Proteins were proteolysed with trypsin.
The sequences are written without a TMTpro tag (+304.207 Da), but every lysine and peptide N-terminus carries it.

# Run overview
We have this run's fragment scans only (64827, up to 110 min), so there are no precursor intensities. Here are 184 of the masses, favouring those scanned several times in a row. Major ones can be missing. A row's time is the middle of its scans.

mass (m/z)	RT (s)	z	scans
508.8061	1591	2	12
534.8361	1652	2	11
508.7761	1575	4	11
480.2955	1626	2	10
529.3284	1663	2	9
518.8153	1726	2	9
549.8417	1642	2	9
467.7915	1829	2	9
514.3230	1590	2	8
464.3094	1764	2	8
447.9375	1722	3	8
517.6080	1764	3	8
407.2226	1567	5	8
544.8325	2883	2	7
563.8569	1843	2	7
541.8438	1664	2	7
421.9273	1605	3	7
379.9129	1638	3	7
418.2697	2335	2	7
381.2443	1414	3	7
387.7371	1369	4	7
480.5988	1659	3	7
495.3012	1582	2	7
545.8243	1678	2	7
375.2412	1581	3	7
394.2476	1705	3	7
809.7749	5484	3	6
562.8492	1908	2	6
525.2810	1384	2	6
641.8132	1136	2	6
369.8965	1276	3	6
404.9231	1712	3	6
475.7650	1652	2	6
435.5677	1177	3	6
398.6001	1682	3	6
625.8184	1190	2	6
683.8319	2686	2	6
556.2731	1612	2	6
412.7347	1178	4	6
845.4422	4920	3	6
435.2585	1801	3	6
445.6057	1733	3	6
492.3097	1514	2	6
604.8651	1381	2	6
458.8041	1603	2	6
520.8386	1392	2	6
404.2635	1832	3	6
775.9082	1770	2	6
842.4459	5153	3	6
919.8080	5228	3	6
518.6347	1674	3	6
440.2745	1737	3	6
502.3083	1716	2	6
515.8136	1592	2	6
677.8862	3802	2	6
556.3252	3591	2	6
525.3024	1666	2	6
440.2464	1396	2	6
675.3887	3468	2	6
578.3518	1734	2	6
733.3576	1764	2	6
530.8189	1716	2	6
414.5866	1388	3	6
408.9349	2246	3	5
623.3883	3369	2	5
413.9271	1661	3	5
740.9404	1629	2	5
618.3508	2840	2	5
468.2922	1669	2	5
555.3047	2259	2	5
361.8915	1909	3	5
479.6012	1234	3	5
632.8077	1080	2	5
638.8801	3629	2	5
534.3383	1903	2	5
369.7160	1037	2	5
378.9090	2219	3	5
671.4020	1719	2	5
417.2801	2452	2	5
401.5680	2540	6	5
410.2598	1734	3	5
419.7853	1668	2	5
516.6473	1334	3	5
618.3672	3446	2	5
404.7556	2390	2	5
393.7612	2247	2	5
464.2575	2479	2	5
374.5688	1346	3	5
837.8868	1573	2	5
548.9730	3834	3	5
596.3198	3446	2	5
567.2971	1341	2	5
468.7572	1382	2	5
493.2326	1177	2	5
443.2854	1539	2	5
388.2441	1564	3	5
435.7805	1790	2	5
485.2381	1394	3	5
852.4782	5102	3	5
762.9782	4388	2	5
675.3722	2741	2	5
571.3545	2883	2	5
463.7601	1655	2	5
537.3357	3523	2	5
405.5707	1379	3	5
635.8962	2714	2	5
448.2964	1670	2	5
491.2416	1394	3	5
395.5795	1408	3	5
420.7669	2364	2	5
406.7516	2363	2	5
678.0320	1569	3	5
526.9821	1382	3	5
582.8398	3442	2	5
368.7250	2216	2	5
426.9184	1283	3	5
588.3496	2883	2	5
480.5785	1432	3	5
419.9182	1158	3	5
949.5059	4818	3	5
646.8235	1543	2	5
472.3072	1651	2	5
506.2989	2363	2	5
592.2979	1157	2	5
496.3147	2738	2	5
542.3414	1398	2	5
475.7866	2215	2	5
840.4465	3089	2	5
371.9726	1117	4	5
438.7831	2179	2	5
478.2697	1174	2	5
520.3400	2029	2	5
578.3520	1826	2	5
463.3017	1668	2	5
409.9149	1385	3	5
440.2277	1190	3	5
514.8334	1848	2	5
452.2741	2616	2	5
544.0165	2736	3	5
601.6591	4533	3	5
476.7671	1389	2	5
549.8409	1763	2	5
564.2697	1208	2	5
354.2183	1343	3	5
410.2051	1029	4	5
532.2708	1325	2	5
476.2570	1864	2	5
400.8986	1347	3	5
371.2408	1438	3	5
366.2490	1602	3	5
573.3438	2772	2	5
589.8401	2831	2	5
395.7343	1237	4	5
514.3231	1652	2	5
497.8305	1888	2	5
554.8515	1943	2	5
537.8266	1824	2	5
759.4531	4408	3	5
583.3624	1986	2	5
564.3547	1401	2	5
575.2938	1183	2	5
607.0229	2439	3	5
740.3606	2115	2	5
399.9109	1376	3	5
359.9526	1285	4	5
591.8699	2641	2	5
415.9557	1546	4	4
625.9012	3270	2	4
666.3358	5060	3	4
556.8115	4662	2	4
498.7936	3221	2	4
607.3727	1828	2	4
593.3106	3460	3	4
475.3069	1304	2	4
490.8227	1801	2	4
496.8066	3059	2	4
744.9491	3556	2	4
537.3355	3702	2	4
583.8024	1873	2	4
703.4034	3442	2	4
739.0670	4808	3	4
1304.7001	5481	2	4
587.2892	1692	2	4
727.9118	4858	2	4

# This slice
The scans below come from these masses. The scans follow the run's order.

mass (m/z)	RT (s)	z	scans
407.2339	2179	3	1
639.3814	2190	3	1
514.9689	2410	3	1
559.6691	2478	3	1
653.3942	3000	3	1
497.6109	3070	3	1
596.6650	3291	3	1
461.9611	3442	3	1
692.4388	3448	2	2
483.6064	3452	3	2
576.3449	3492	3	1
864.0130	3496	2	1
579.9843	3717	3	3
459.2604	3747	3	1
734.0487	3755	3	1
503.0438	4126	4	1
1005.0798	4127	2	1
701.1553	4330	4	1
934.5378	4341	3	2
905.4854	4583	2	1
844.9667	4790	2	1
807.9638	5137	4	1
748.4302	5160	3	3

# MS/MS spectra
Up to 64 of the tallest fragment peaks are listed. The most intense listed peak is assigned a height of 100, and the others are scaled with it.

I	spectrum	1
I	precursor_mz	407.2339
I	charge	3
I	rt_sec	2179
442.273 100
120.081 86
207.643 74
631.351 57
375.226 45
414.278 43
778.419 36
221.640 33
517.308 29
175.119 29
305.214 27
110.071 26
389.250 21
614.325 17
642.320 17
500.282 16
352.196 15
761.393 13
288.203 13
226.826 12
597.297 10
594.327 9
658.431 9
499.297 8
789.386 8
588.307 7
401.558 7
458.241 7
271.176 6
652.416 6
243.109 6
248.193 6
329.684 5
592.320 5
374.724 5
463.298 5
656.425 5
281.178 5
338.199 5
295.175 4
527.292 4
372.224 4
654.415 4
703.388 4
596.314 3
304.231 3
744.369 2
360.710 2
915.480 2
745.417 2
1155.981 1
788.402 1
Best candidate: HFNQTLR - very strong
Explained peaks:
110.071 → imm H
120.081 → imm F
175.119 → y1
221.640 → b1^2+
243.109 → int NQ
271.176 → y2-NH3
288.203 → y2
295.175 → b2^2+
305.214 → tag ion
352.196 → b3^2+
372.224 → y3-NH3
389.250 → y3
401.558 → parent-NH3^3+
414.278 → a1
442.273 → b1
499.297 → y4-H2O
500.282 → y4-NH3
517.308 → y4
614.325 → y5-NH3
631.351 → y5
703.388 → b3
761.393 → y6-NH3
778.419 → y6

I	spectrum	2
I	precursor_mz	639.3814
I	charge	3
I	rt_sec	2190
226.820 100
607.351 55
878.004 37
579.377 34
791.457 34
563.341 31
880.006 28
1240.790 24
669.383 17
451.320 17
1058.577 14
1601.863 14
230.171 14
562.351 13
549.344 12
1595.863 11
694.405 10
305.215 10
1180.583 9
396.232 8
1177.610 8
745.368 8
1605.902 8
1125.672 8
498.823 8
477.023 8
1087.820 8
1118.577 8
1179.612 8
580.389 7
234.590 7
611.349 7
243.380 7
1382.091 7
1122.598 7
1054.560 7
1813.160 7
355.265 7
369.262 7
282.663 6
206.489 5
Best candidate: KGTTEPN(deam)QK - very strong
Explained peaks:
305.215 → tag ion
369.262 → b1^2+
396.232 → y4^2+
451.320 → y1
498.823 → b4^2+
562.351 → y2-NH3
563.341 → b5^2+
579.377 → y2
669.383 → b7^2+
694.405 → y3
791.457 → y4
1122.598 → y7
1125.672 → b5
1179.612 → y8

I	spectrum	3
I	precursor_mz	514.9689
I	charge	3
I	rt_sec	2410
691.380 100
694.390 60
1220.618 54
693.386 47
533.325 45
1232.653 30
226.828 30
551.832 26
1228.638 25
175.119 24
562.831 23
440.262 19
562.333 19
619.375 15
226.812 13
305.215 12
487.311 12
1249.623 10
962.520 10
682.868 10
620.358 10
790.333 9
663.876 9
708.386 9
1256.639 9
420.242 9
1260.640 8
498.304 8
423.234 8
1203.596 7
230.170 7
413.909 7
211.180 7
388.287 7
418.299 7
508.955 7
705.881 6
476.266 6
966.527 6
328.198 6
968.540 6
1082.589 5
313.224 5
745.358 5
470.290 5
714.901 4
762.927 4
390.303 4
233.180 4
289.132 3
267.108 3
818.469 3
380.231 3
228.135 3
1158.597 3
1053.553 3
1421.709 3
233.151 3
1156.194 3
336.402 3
Best candidate: DSKQGIMR - strong
Explained peaks:
175.119 → y1
289.132 → y2-NH3
305.215 → tag ion
420.242 → b1
470.290 → b3^2+
476.266 → y4
562.333 → y7^2+
562.831 → b5^2+
619.375 → b6^2+

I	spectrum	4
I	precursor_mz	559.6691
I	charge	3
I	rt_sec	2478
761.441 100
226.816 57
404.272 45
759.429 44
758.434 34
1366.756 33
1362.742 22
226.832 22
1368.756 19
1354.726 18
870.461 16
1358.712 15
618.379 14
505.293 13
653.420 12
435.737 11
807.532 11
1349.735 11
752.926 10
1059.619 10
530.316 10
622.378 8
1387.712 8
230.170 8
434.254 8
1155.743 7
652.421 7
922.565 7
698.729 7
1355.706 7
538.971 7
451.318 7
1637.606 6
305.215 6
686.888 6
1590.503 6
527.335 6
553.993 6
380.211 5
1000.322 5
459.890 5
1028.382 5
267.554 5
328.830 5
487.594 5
Best candidate: EALHDSLKR - very strong
Explained peaks:
305.215 → tag ion
404.272 → y4^2+
434.254 → b1
435.737 → b5^2+
505.293 → b2
530.316 → y6^2+
553.993 → parent-NH3^3+
618.379 → b3
622.378 → y8^2+
807.532 → y4
870.461 → b5
922.565 → y5
1059.619 → y6

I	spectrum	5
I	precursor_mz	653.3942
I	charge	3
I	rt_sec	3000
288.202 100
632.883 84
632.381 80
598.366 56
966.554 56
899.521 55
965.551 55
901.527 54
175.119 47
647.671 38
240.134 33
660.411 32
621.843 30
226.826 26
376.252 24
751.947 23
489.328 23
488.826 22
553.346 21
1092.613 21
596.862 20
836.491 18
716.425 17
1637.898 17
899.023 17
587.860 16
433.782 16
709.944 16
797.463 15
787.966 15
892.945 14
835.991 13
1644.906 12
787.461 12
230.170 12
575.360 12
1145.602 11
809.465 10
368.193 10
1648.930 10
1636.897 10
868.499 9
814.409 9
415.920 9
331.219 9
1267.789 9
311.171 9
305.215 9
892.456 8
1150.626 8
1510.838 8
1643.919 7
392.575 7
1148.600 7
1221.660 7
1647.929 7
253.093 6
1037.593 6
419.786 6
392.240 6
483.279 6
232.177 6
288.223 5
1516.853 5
Best candidate: KEPSVVAVHDLR - very strong
Explained peaks:
175.119 → y1
288.202 → y2
305.215 → tag ion
433.782 → b2^2+
575.360 → b5^2+
660.411 → b7^2+
709.944 → b8^2+
809.465 → y7
835.991 → b10^2+
836.491 → b10^2+ isotope
1092.613 → y10
1221.660 → y11
Probable second peptide in the scan: APAKESAPAAAAPAAQPALAAR [z=4] - y6 598.366, y8 797.463, y9 868.499, y10 965.551

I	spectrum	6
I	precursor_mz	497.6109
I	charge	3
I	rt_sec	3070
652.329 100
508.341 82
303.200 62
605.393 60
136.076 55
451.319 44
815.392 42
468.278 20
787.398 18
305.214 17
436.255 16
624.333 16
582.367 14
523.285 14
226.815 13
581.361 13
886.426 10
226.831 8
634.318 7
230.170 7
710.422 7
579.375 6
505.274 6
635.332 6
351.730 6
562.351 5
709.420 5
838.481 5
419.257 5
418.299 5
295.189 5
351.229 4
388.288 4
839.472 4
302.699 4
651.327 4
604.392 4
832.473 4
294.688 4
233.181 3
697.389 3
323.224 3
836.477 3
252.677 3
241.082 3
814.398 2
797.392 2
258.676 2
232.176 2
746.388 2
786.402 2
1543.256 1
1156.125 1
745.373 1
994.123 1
Best candidate: MSEYAPGK - very strong
Explained peaks:
136.076 → imm Y
294.688 → y3-NH3^2+
303.200 → y3^2+
305.214 → tag ion
436.255 → b1
451.319 → y1
505.274 → b2-H2O
508.341 → y2
523.285 → b2
605.393 → y3
624.333 → a3
634.318 → b3-H2O
652.329 → b3
787.398 → a4
815.392 → b4
886.426 → b5

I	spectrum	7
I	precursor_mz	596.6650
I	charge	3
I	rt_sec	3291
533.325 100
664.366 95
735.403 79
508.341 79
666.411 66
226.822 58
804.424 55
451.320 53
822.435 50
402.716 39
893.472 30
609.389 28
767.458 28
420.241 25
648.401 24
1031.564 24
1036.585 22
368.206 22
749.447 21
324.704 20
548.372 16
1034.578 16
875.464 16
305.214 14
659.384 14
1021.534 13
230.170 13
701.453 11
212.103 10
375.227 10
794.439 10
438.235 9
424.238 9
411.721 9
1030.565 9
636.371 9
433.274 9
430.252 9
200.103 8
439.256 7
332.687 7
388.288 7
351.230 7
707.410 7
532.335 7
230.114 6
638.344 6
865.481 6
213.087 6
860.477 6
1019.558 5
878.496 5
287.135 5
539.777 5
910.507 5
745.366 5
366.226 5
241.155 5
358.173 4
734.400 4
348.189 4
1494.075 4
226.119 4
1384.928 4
Best candidate: DLMASAQTGTGK - very strong
Explained peaks:
200.103 → int AQ
212.103 → int QT-H2O
230.114 → int QT
287.135 → int SAQ
305.214 → tag ion
324.704 → y4-H2O^2+
358.173 → int ASAQ
375.227 → y5-H2O^2+
420.241 → b1
439.256 → y6-H2O^2+
451.320 → y1
508.341 → y2
533.325 → b2
609.389 → y3
636.371 → a3
648.401 → y4-H2O
664.366 → b3
666.411 → y4
707.410 → a4
735.403 → b4
749.447 → y5-H2O
767.458 → y5
794.439 → a5
804.424 → b5-H2O
822.435 → b5
865.481 → a6
875.464 → b6-H2O
878.496 → y6-NH3
893.472 → b6
1021.534 → b7

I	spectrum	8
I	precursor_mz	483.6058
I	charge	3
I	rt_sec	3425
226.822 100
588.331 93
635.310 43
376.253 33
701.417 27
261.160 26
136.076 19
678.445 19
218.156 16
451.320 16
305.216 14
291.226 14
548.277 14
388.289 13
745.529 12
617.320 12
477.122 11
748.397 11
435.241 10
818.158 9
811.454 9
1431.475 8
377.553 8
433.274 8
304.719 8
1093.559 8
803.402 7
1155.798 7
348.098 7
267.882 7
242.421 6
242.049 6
Best candidate: APDILSNATSR - very strong
Explained peaks:
305.216 → tag ion
376.253 → b1
548.277 → y5
588.331 → b3
635.310 → y6
701.417 → b4
748.397 → y7

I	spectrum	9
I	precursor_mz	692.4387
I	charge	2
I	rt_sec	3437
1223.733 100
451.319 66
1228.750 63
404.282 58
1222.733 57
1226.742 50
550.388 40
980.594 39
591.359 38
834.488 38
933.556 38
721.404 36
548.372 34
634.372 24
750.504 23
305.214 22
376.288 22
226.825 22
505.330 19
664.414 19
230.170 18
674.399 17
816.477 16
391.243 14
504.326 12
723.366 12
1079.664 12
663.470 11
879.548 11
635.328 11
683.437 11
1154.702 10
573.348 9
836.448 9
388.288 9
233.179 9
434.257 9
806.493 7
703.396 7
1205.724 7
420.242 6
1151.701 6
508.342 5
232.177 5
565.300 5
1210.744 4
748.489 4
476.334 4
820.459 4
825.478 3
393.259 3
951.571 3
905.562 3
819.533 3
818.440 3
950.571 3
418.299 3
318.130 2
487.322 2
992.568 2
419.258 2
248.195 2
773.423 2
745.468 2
Best candidate: VTESIVK - very strong
Explained peaks:
305.214 → tag ion
318.130 → int TES
376.288 → a1
404.282 → b1
451.319 → y1
487.322 → b2-H2O
505.330 → b2
550.388 → y2
634.372 → b3
663.470 → y3
683.437 → parent-H2O^2+
703.396 → b4-H2O
721.404 → b4
750.504 → y4
806.493 → a5
816.477 → b5-H2O
834.488 → b5
879.548 → y5
905.562 → a6
933.556 → b6
980.594 → y6
Probable second peptide in the scan: EMASLPK [z=2] - y2 548.372, b2 565.300, b4 723.366, y4 748.489, b5 836.448, y6 950.571

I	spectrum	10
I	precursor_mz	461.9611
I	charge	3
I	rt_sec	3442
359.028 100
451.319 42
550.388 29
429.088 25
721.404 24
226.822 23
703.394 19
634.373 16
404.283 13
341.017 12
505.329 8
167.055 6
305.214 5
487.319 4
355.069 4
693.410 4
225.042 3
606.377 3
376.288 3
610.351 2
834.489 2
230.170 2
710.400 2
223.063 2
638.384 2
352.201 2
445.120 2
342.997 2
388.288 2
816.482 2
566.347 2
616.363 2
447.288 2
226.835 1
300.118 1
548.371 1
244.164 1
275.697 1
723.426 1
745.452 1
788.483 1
Same neutral mass as scan 9, at another charge and at about the same time. The peaks in common include scan 9's b1, b2, b3, b4, b5, y1 and y2.
Best candidate: VTESIVK - very strong
Explained peaks:
275.697 → y2^2+
305.214 → tag ion
376.288 → a1
404.283 → b1
451.319 → y1
487.319 → b2-H2O
505.329 → b2
550.388 → y2
606.377 → a3
616.363 → b3-H2O
634.373 → b3
693.410 → a4
703.394 → b4-H2O
721.404 → b4
816.482 → b5-H2O
834.489 → b5

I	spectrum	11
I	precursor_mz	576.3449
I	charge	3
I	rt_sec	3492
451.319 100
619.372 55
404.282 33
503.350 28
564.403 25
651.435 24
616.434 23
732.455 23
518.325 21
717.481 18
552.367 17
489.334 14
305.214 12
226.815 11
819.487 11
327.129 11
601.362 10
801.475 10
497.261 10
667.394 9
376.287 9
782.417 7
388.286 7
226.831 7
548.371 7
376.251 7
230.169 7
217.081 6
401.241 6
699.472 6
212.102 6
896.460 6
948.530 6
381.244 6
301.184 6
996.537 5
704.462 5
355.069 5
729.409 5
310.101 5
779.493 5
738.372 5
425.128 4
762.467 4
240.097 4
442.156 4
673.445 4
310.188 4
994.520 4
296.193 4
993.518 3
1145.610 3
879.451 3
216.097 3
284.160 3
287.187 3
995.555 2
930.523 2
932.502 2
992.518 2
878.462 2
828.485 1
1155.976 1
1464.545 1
Best candidate: VNTLSEQSIK - very strong
Explained peaks:
216.097 → int NT
217.081 → int SE
305.214 → tag ion
376.287 → a1
381.244 → y4-H2O^2+
404.282 → b1
451.319 → y1
518.325 → b2
564.403 → y2
601.362 → b3-H2O
619.372 → b3
651.435 → y3
704.462 → a4
732.455 → b4
762.467 → y4-NH3
779.493 → y4
801.475 → b5-H2O
819.487 → b5
930.523 → b6-H2O
948.530 → b6
1145.610 → b8-H2O

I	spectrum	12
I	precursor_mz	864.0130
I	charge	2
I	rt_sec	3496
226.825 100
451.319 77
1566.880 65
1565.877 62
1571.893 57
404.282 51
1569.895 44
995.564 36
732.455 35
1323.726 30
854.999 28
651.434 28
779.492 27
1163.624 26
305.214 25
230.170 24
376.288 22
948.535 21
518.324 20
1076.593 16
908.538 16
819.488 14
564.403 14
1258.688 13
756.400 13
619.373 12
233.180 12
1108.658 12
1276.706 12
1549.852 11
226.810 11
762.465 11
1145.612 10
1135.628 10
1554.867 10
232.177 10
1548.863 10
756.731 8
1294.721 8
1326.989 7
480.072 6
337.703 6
The same neutral mass as scan 11, in a different charge state and at about the same time. The peaks in common include scan 11's b3, b4, b5, b6, y1, y2, y3 and y4.
Best candidate: VNTLSEQSIK - very strong
Explained peaks:
305.214 → tag ion
376.288 → a1
404.282 → b1
451.319 → y1
518.324 → b2
564.403 → y2
619.373 → b3
651.434 → y3
732.455 → b4
762.465 → y4-NH3
779.492 → y4
819.488 → b5
854.999 → parent-H2O^2+
908.538 → y5
948.535 → b6
995.564 → y6
1076.593 → b7
1108.658 → y7
1135.628 → a8
1145.612 → b8-H2O
1163.624 → b8
1258.688 → b9-H2O
1276.706 → b9

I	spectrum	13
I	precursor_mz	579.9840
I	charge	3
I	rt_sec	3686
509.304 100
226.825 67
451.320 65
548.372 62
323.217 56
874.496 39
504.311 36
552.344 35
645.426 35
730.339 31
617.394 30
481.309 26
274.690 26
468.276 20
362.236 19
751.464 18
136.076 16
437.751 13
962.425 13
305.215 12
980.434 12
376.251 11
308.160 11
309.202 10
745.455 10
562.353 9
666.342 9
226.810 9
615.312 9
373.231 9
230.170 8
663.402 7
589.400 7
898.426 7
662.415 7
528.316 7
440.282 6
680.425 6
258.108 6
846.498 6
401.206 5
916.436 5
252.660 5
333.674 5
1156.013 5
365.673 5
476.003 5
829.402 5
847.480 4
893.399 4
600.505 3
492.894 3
Best candidate: YM(ox)DYSLPPK - very strong
Explained peaks:
136.076 → imm Y
274.690 → y2^2+
305.215 → tag ion
323.217 → y3^2+
440.282 → a1
451.320 → y1
468.276 → b1
548.372 → y2
615.312 → b2
645.426 → y3
666.342 → b3-CH4SO
730.339 → b3
829.402 → b4-CH4SO
893.399 → b4
916.436 → b5-CH4SO
962.425 → b5-H2O
980.434 → b5
Probable second peptide in the scan: AQLQEIAQTK [z=3] - b2 504.311, b3 617.394, y3 680.425, b4 745.455, y4 751.464, b5 874.496

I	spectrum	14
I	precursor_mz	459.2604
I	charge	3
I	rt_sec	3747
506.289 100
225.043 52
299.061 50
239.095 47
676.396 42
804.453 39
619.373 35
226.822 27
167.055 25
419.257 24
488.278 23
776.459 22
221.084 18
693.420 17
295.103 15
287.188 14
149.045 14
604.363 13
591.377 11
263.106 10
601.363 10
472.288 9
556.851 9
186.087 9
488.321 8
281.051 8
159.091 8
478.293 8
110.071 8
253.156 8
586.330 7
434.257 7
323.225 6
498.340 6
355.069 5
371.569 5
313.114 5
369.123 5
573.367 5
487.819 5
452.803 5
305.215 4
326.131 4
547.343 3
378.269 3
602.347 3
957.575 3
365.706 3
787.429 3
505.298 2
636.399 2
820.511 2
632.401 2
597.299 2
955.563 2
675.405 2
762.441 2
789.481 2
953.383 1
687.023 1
Best candidate: ELGWNPTVR - strong
Explained peaks:
159.091 → imm W
305.215 → tag ion
434.257 → b1
472.288 → y4
547.343 → b2
586.330 → y5
604.363 → b3

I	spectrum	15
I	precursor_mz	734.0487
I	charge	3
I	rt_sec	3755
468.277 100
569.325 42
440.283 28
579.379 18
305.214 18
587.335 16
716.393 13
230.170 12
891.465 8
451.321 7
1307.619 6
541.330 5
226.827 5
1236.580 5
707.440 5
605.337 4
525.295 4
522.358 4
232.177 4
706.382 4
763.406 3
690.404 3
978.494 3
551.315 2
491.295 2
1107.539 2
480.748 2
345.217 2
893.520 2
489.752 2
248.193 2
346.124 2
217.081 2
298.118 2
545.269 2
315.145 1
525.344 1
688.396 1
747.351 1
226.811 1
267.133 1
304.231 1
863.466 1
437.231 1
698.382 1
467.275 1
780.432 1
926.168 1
Best candidate: WNTGQSEEAWQGAK - very strong
Explained peaks:
305.214 → tag ion
346.124 → int SEE
451.321 → y1
491.295 → b1
522.358 → y2
579.379 → y3
605.337 → b2
706.382 → b3
707.440 → y4
763.406 → b4
863.466 → a5
891.465 → b5
893.520 → y5
978.494 → b6
1107.539 → b7
1236.580 → b8
1307.619 → b9

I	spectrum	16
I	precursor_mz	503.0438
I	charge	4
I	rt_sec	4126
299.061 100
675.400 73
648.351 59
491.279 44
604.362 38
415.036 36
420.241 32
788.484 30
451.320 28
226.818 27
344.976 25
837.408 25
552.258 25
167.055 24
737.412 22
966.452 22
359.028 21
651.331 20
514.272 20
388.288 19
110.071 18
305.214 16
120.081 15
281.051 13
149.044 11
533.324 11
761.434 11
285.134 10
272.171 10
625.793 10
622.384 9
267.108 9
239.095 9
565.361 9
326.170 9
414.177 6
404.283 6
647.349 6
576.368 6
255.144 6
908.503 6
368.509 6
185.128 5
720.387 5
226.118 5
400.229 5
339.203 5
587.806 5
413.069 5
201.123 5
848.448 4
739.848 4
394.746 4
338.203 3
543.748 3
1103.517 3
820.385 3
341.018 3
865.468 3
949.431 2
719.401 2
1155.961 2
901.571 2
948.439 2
Best candidate: ADIAIIATAQN(deam)GNK - very strong
Explained peaks:
305.214 → tag ion
451.320 → y1
491.279 → b2
565.361 → y2
576.368 → a3
604.362 → b3
622.384 → y3
675.400 → b4
719.401 → y4-H2O
720.387 → y4-NH3
737.412 → y4
788.484 → b5
848.448 → y5-NH3
865.468 → y5
901.571 → b6

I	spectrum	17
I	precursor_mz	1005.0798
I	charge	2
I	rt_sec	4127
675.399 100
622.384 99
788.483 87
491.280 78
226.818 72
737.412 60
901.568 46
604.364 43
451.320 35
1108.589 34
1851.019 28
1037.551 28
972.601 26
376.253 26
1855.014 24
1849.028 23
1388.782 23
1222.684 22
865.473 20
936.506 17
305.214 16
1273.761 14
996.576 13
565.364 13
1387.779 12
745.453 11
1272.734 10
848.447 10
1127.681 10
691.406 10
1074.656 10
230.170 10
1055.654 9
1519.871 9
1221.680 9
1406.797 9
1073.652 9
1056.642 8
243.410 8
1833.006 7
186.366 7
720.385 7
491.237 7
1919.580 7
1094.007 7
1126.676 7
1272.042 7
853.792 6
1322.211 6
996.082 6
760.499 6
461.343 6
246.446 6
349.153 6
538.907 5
Same neutral mass as scan 16, in a different charge state and at about the same time. Shared peaks include that scan's b4, b5, b6, y1, y2, y3, y4 and y5.
Best candidate: ADIAIIATAQN(deam)GNK - very strong
Explained peaks:
305.214 → tag ion
376.253 → b1
451.320 → y1
491.280 → b2
565.364 → y2
604.364 → b3
622.384 → y3
675.399 → b4
720.385 → y4-NH3
737.412 → y4
788.483 → b5
848.447 → y5-NH3
865.473 → y5
901.568 → b6
936.506 → y6
972.601 → b7
996.082 → parent-H2O^2+
996.576 → parent-NH3^2+
1037.551 → y7
1055.654 → b8-H2O
1073.652 → b8
1074.656 → b8 isotope
1108.589 → y8
1126.676 → b9-H2O
1221.680 → y9
1272.734 → b10
1387.779 → b11
1388.782 → y11-NH3

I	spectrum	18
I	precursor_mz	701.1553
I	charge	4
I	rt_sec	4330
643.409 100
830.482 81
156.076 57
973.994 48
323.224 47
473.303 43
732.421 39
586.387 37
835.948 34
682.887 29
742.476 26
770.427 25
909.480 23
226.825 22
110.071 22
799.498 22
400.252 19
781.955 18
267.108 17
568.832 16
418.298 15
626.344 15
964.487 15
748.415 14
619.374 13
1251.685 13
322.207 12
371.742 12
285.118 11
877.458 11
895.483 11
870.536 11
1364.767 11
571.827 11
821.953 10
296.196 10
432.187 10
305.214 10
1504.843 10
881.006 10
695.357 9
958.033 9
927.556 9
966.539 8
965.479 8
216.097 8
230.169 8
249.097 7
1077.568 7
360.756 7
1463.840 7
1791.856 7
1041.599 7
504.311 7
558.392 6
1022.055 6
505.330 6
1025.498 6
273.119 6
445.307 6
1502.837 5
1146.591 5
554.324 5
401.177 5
Best candidate: PAIGVGAGNTPVVIDETADIKR - very strong
Explained peaks:
216.097 → int NT
273.119 → int GNT
296.196 → int PVV
305.214 → tag ion
360.756 → y3^2+
445.307 → a2
473.303 → b2
504.311 → y6^2+
558.392 → a3
568.832 → y7^2+
586.387 → b3
626.344 → y8^2+
643.409 → b4
682.887 → y9^2+
732.421 → y10^2+
742.476 → b5
781.955 → y11^2+
799.498 → b6
830.482 → y12^2+
870.536 → b7
881.006 → y13^2+
927.556 → b8
958.033 → y15-NH3^2+
966.539 → y15^2+
1022.055 → y17-NH3^2+
1041.599 → b9
1251.685 → y8
1364.767 → y9
1463.840 → y10

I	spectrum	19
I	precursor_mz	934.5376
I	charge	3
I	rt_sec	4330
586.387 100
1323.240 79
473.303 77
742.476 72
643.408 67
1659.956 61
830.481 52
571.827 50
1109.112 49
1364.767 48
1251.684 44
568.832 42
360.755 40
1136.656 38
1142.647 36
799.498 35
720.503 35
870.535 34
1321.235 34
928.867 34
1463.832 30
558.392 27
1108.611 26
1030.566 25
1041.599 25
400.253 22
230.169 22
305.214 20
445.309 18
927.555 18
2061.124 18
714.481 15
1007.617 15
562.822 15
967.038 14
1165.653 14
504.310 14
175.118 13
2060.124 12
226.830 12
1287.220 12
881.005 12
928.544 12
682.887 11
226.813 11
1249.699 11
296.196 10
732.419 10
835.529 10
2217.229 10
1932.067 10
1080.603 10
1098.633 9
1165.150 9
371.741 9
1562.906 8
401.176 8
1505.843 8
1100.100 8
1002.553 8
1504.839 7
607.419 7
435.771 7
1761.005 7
The same neutral mass as scan 18, in a different charge state and at about the same time. Shared peaks include that scan's y7^2+, y8, y9, y9^2+, y10, y10^2+, y12^2+ and y13^2+.
Best candidate: PAIGVGAGNTPVVIDETADIKR - very strong
Explained peaks:
175.118 → y1
296.196 → int PVV
305.214 → tag ion
360.755 → y3^2+
445.309 → a2
473.303 → b2
504.310 → y6^2+
558.392 → a3
568.832 → y7^2+
586.387 → b3
607.419 → y2
643.408 → b4
682.887 → y9^2+
714.481 → a5
720.503 → y3
732.419 → y10^2+
742.476 → b5
799.498 → b6
830.481 → y12^2+
835.529 → y4
870.535 → b7
881.005 → y13^2+
927.555 → b8
928.867 → parent-NH3^3+
1007.617 → y6
1030.566 → y17^2+
1041.599 → b9
1100.100 → y19-NH3^2+
1108.611 → y19^2+
1109.112 → y19^2+ isotope
1136.656 → y7
1142.647 → b10
1165.150 → y20^2+
1165.653 → y20^2+ isotope
1251.684 → y8
1364.767 → y9
1463.832 → y10
1562.906 → y11
1659.956 → y12
1761.005 → y13
1932.067 → y15
2060.124 → y17
2061.124 → y17 isotope

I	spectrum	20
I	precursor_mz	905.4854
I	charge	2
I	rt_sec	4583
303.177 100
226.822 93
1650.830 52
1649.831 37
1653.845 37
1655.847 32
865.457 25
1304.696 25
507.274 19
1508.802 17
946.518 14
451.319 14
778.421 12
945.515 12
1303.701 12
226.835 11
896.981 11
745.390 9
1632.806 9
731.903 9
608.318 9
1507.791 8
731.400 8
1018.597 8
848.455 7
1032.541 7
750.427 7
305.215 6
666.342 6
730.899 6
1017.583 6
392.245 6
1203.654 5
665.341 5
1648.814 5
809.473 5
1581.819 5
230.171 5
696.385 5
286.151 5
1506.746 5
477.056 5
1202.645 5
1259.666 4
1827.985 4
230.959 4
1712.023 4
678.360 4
Best candidate: SDTGLSPGLFLDQR - very strong
Explained peaks:
286.151 → y2-NH3
303.177 → y2
305.215 → tag ion
392.245 → b1
507.274 → b2
608.318 → b3
665.341 → b4
678.360 → y5
750.427 → a5
778.421 → b5
848.455 → y7
865.457 → b6
896.981 → parent-NH3^2+
945.515 → y8
946.518 → y8 isotope
1032.541 → y9
1202.645 → y11
1203.654 → y11 isotope
1303.701 → y12
1507.791 → b12

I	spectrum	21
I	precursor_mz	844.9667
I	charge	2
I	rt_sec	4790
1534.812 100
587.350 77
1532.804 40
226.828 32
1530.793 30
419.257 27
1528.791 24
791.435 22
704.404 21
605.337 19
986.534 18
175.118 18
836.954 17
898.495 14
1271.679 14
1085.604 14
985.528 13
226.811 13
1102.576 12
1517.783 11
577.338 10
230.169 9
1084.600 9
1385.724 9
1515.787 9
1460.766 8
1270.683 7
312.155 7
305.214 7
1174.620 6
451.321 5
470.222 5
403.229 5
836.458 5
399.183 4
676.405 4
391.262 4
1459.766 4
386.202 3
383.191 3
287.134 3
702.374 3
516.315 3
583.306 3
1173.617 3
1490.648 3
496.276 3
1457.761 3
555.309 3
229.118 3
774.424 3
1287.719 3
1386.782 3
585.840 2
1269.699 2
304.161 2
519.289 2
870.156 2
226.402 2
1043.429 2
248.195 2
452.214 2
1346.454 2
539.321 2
Best candidate: NWVSPVDAIVER - very strong
Explained peaks:
175.118 → y1
229.118 → int VE
287.134 → y2-NH3
304.161 → y2
305.214 → tag ion
312.155 → int PVD
383.191 → int PVDA
386.202 → y3-NH3
391.262 → a1
399.183 → int SPVD
403.229 → y3
419.257 → b1
496.276 → int PVDAI
516.315 → y4
577.338 → a2
587.350 → y5
605.337 → b2
676.405 → a3
702.374 → y6
704.404 → b3
791.435 → b4
836.458 → parent-NH3^2+
898.495 → y8
985.528 → y9
1084.600 → y10
1102.576 → b7
1173.617 → b8
1270.683 → y11

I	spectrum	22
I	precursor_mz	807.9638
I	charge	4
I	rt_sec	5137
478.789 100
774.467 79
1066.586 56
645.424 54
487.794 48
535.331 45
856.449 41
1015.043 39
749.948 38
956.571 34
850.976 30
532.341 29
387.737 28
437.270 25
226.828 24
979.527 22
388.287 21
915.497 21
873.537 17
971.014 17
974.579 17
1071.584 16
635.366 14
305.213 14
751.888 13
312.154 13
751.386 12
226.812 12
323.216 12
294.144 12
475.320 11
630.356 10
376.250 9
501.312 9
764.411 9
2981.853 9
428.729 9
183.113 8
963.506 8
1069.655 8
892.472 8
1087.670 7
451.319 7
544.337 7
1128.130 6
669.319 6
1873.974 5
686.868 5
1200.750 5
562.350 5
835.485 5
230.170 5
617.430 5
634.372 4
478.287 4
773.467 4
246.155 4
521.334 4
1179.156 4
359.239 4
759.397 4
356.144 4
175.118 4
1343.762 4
Best candidate: AVGIEVTLLAQESDKPLPEEAALAR - very strong
Explained peaks:
175.118 → y1
246.155 → y2
305.213 → tag ion
356.144 → int PEE
359.239 → y3
376.250 → b1
428.729 → y8^2+
475.320 → b2
501.312 → y5
532.341 → b3
617.430 → a4
630.356 → y6
635.366 → int SDK
645.424 → b4
749.948 → y11^2+
759.397 → y7
764.411 → int ESDK
774.467 → b5
850.976 → y13^2+
856.449 → y8
873.537 → b6
915.497 → y14^2+
956.571 → b7-H2O
971.014 → y15-NH3^2+
974.579 → b7
979.527 → y15^2+
1015.043 → y16^2+
1066.586 → y10
1069.655 → b8-H2O
1071.584 → y17^2+
1087.670 → b8
1128.130 → y18^2+
1200.750 → b9

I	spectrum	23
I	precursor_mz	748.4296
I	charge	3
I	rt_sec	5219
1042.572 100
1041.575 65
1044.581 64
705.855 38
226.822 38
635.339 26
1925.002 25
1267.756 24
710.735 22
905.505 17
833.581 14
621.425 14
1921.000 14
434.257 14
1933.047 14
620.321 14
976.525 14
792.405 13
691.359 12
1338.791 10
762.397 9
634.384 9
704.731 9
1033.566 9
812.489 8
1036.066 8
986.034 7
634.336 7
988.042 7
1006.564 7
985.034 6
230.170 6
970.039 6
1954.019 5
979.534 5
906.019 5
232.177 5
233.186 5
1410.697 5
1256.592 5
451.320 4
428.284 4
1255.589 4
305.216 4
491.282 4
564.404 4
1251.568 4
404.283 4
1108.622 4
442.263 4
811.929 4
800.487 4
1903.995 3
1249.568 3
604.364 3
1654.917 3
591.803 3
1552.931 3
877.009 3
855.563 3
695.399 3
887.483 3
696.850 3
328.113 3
Best candidate: EGEATLAPSLDLVGKI, carrying a sodium ion in place of a proton (+21.982 Da) at an undetermined site - strong
Explained peaks:
305.216 → tag ion
434.257 → b1
491.282 → b2
564.404 → y2
620.321 → b3
621.425 → y3
634.384 → y9^2+
691.359 → b4
792.405 → b5
812.489 → y13^2+
833.581 → y5
877.009 → y14^2+
887.483 → b6-H2O
976.525 → b7
1267.756 → y9
1338.791 → y10
1410.697 → b11
1552.931 → y12

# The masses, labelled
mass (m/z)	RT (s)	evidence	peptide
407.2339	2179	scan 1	HFNQTLR
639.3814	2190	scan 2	KGTTEPN(deam)QK
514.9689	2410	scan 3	DSKQGIMR
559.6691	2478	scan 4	EALHDSLKR
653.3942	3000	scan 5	KEPSVVAVHDLR
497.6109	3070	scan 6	MSEYAPGK
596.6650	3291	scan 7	DLMASAQTGTGK
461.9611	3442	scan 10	VTESIVK
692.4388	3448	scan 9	VTESIVK
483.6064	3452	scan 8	APDILSNATSR
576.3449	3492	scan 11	VNTLSEQSIK
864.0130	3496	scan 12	VNTLSEQSIK
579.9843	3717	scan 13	YM(ox)DYSLPPK
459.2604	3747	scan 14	ELGWNPTVR
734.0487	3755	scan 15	WNTGQSEEAWQGAK
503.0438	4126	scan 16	ADIAIIATAQN(deam)GNK
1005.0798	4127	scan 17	ADIAIIATAQN(deam)GNK
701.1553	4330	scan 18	PAIGVGAGNTPVVIDETADIKR
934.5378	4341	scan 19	PAIGVGAGNTPVVIDETADIKR
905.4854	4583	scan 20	SDTGLSPGLFLDQR
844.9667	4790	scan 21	NWVSPVDAIVER
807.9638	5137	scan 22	AVGIEVTLLAQESDKPLPEEAALAR
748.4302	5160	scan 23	EGEATLAPSLDLVGKI with a sodium ion in place of a proton (+21.982 Da) (unlocalised)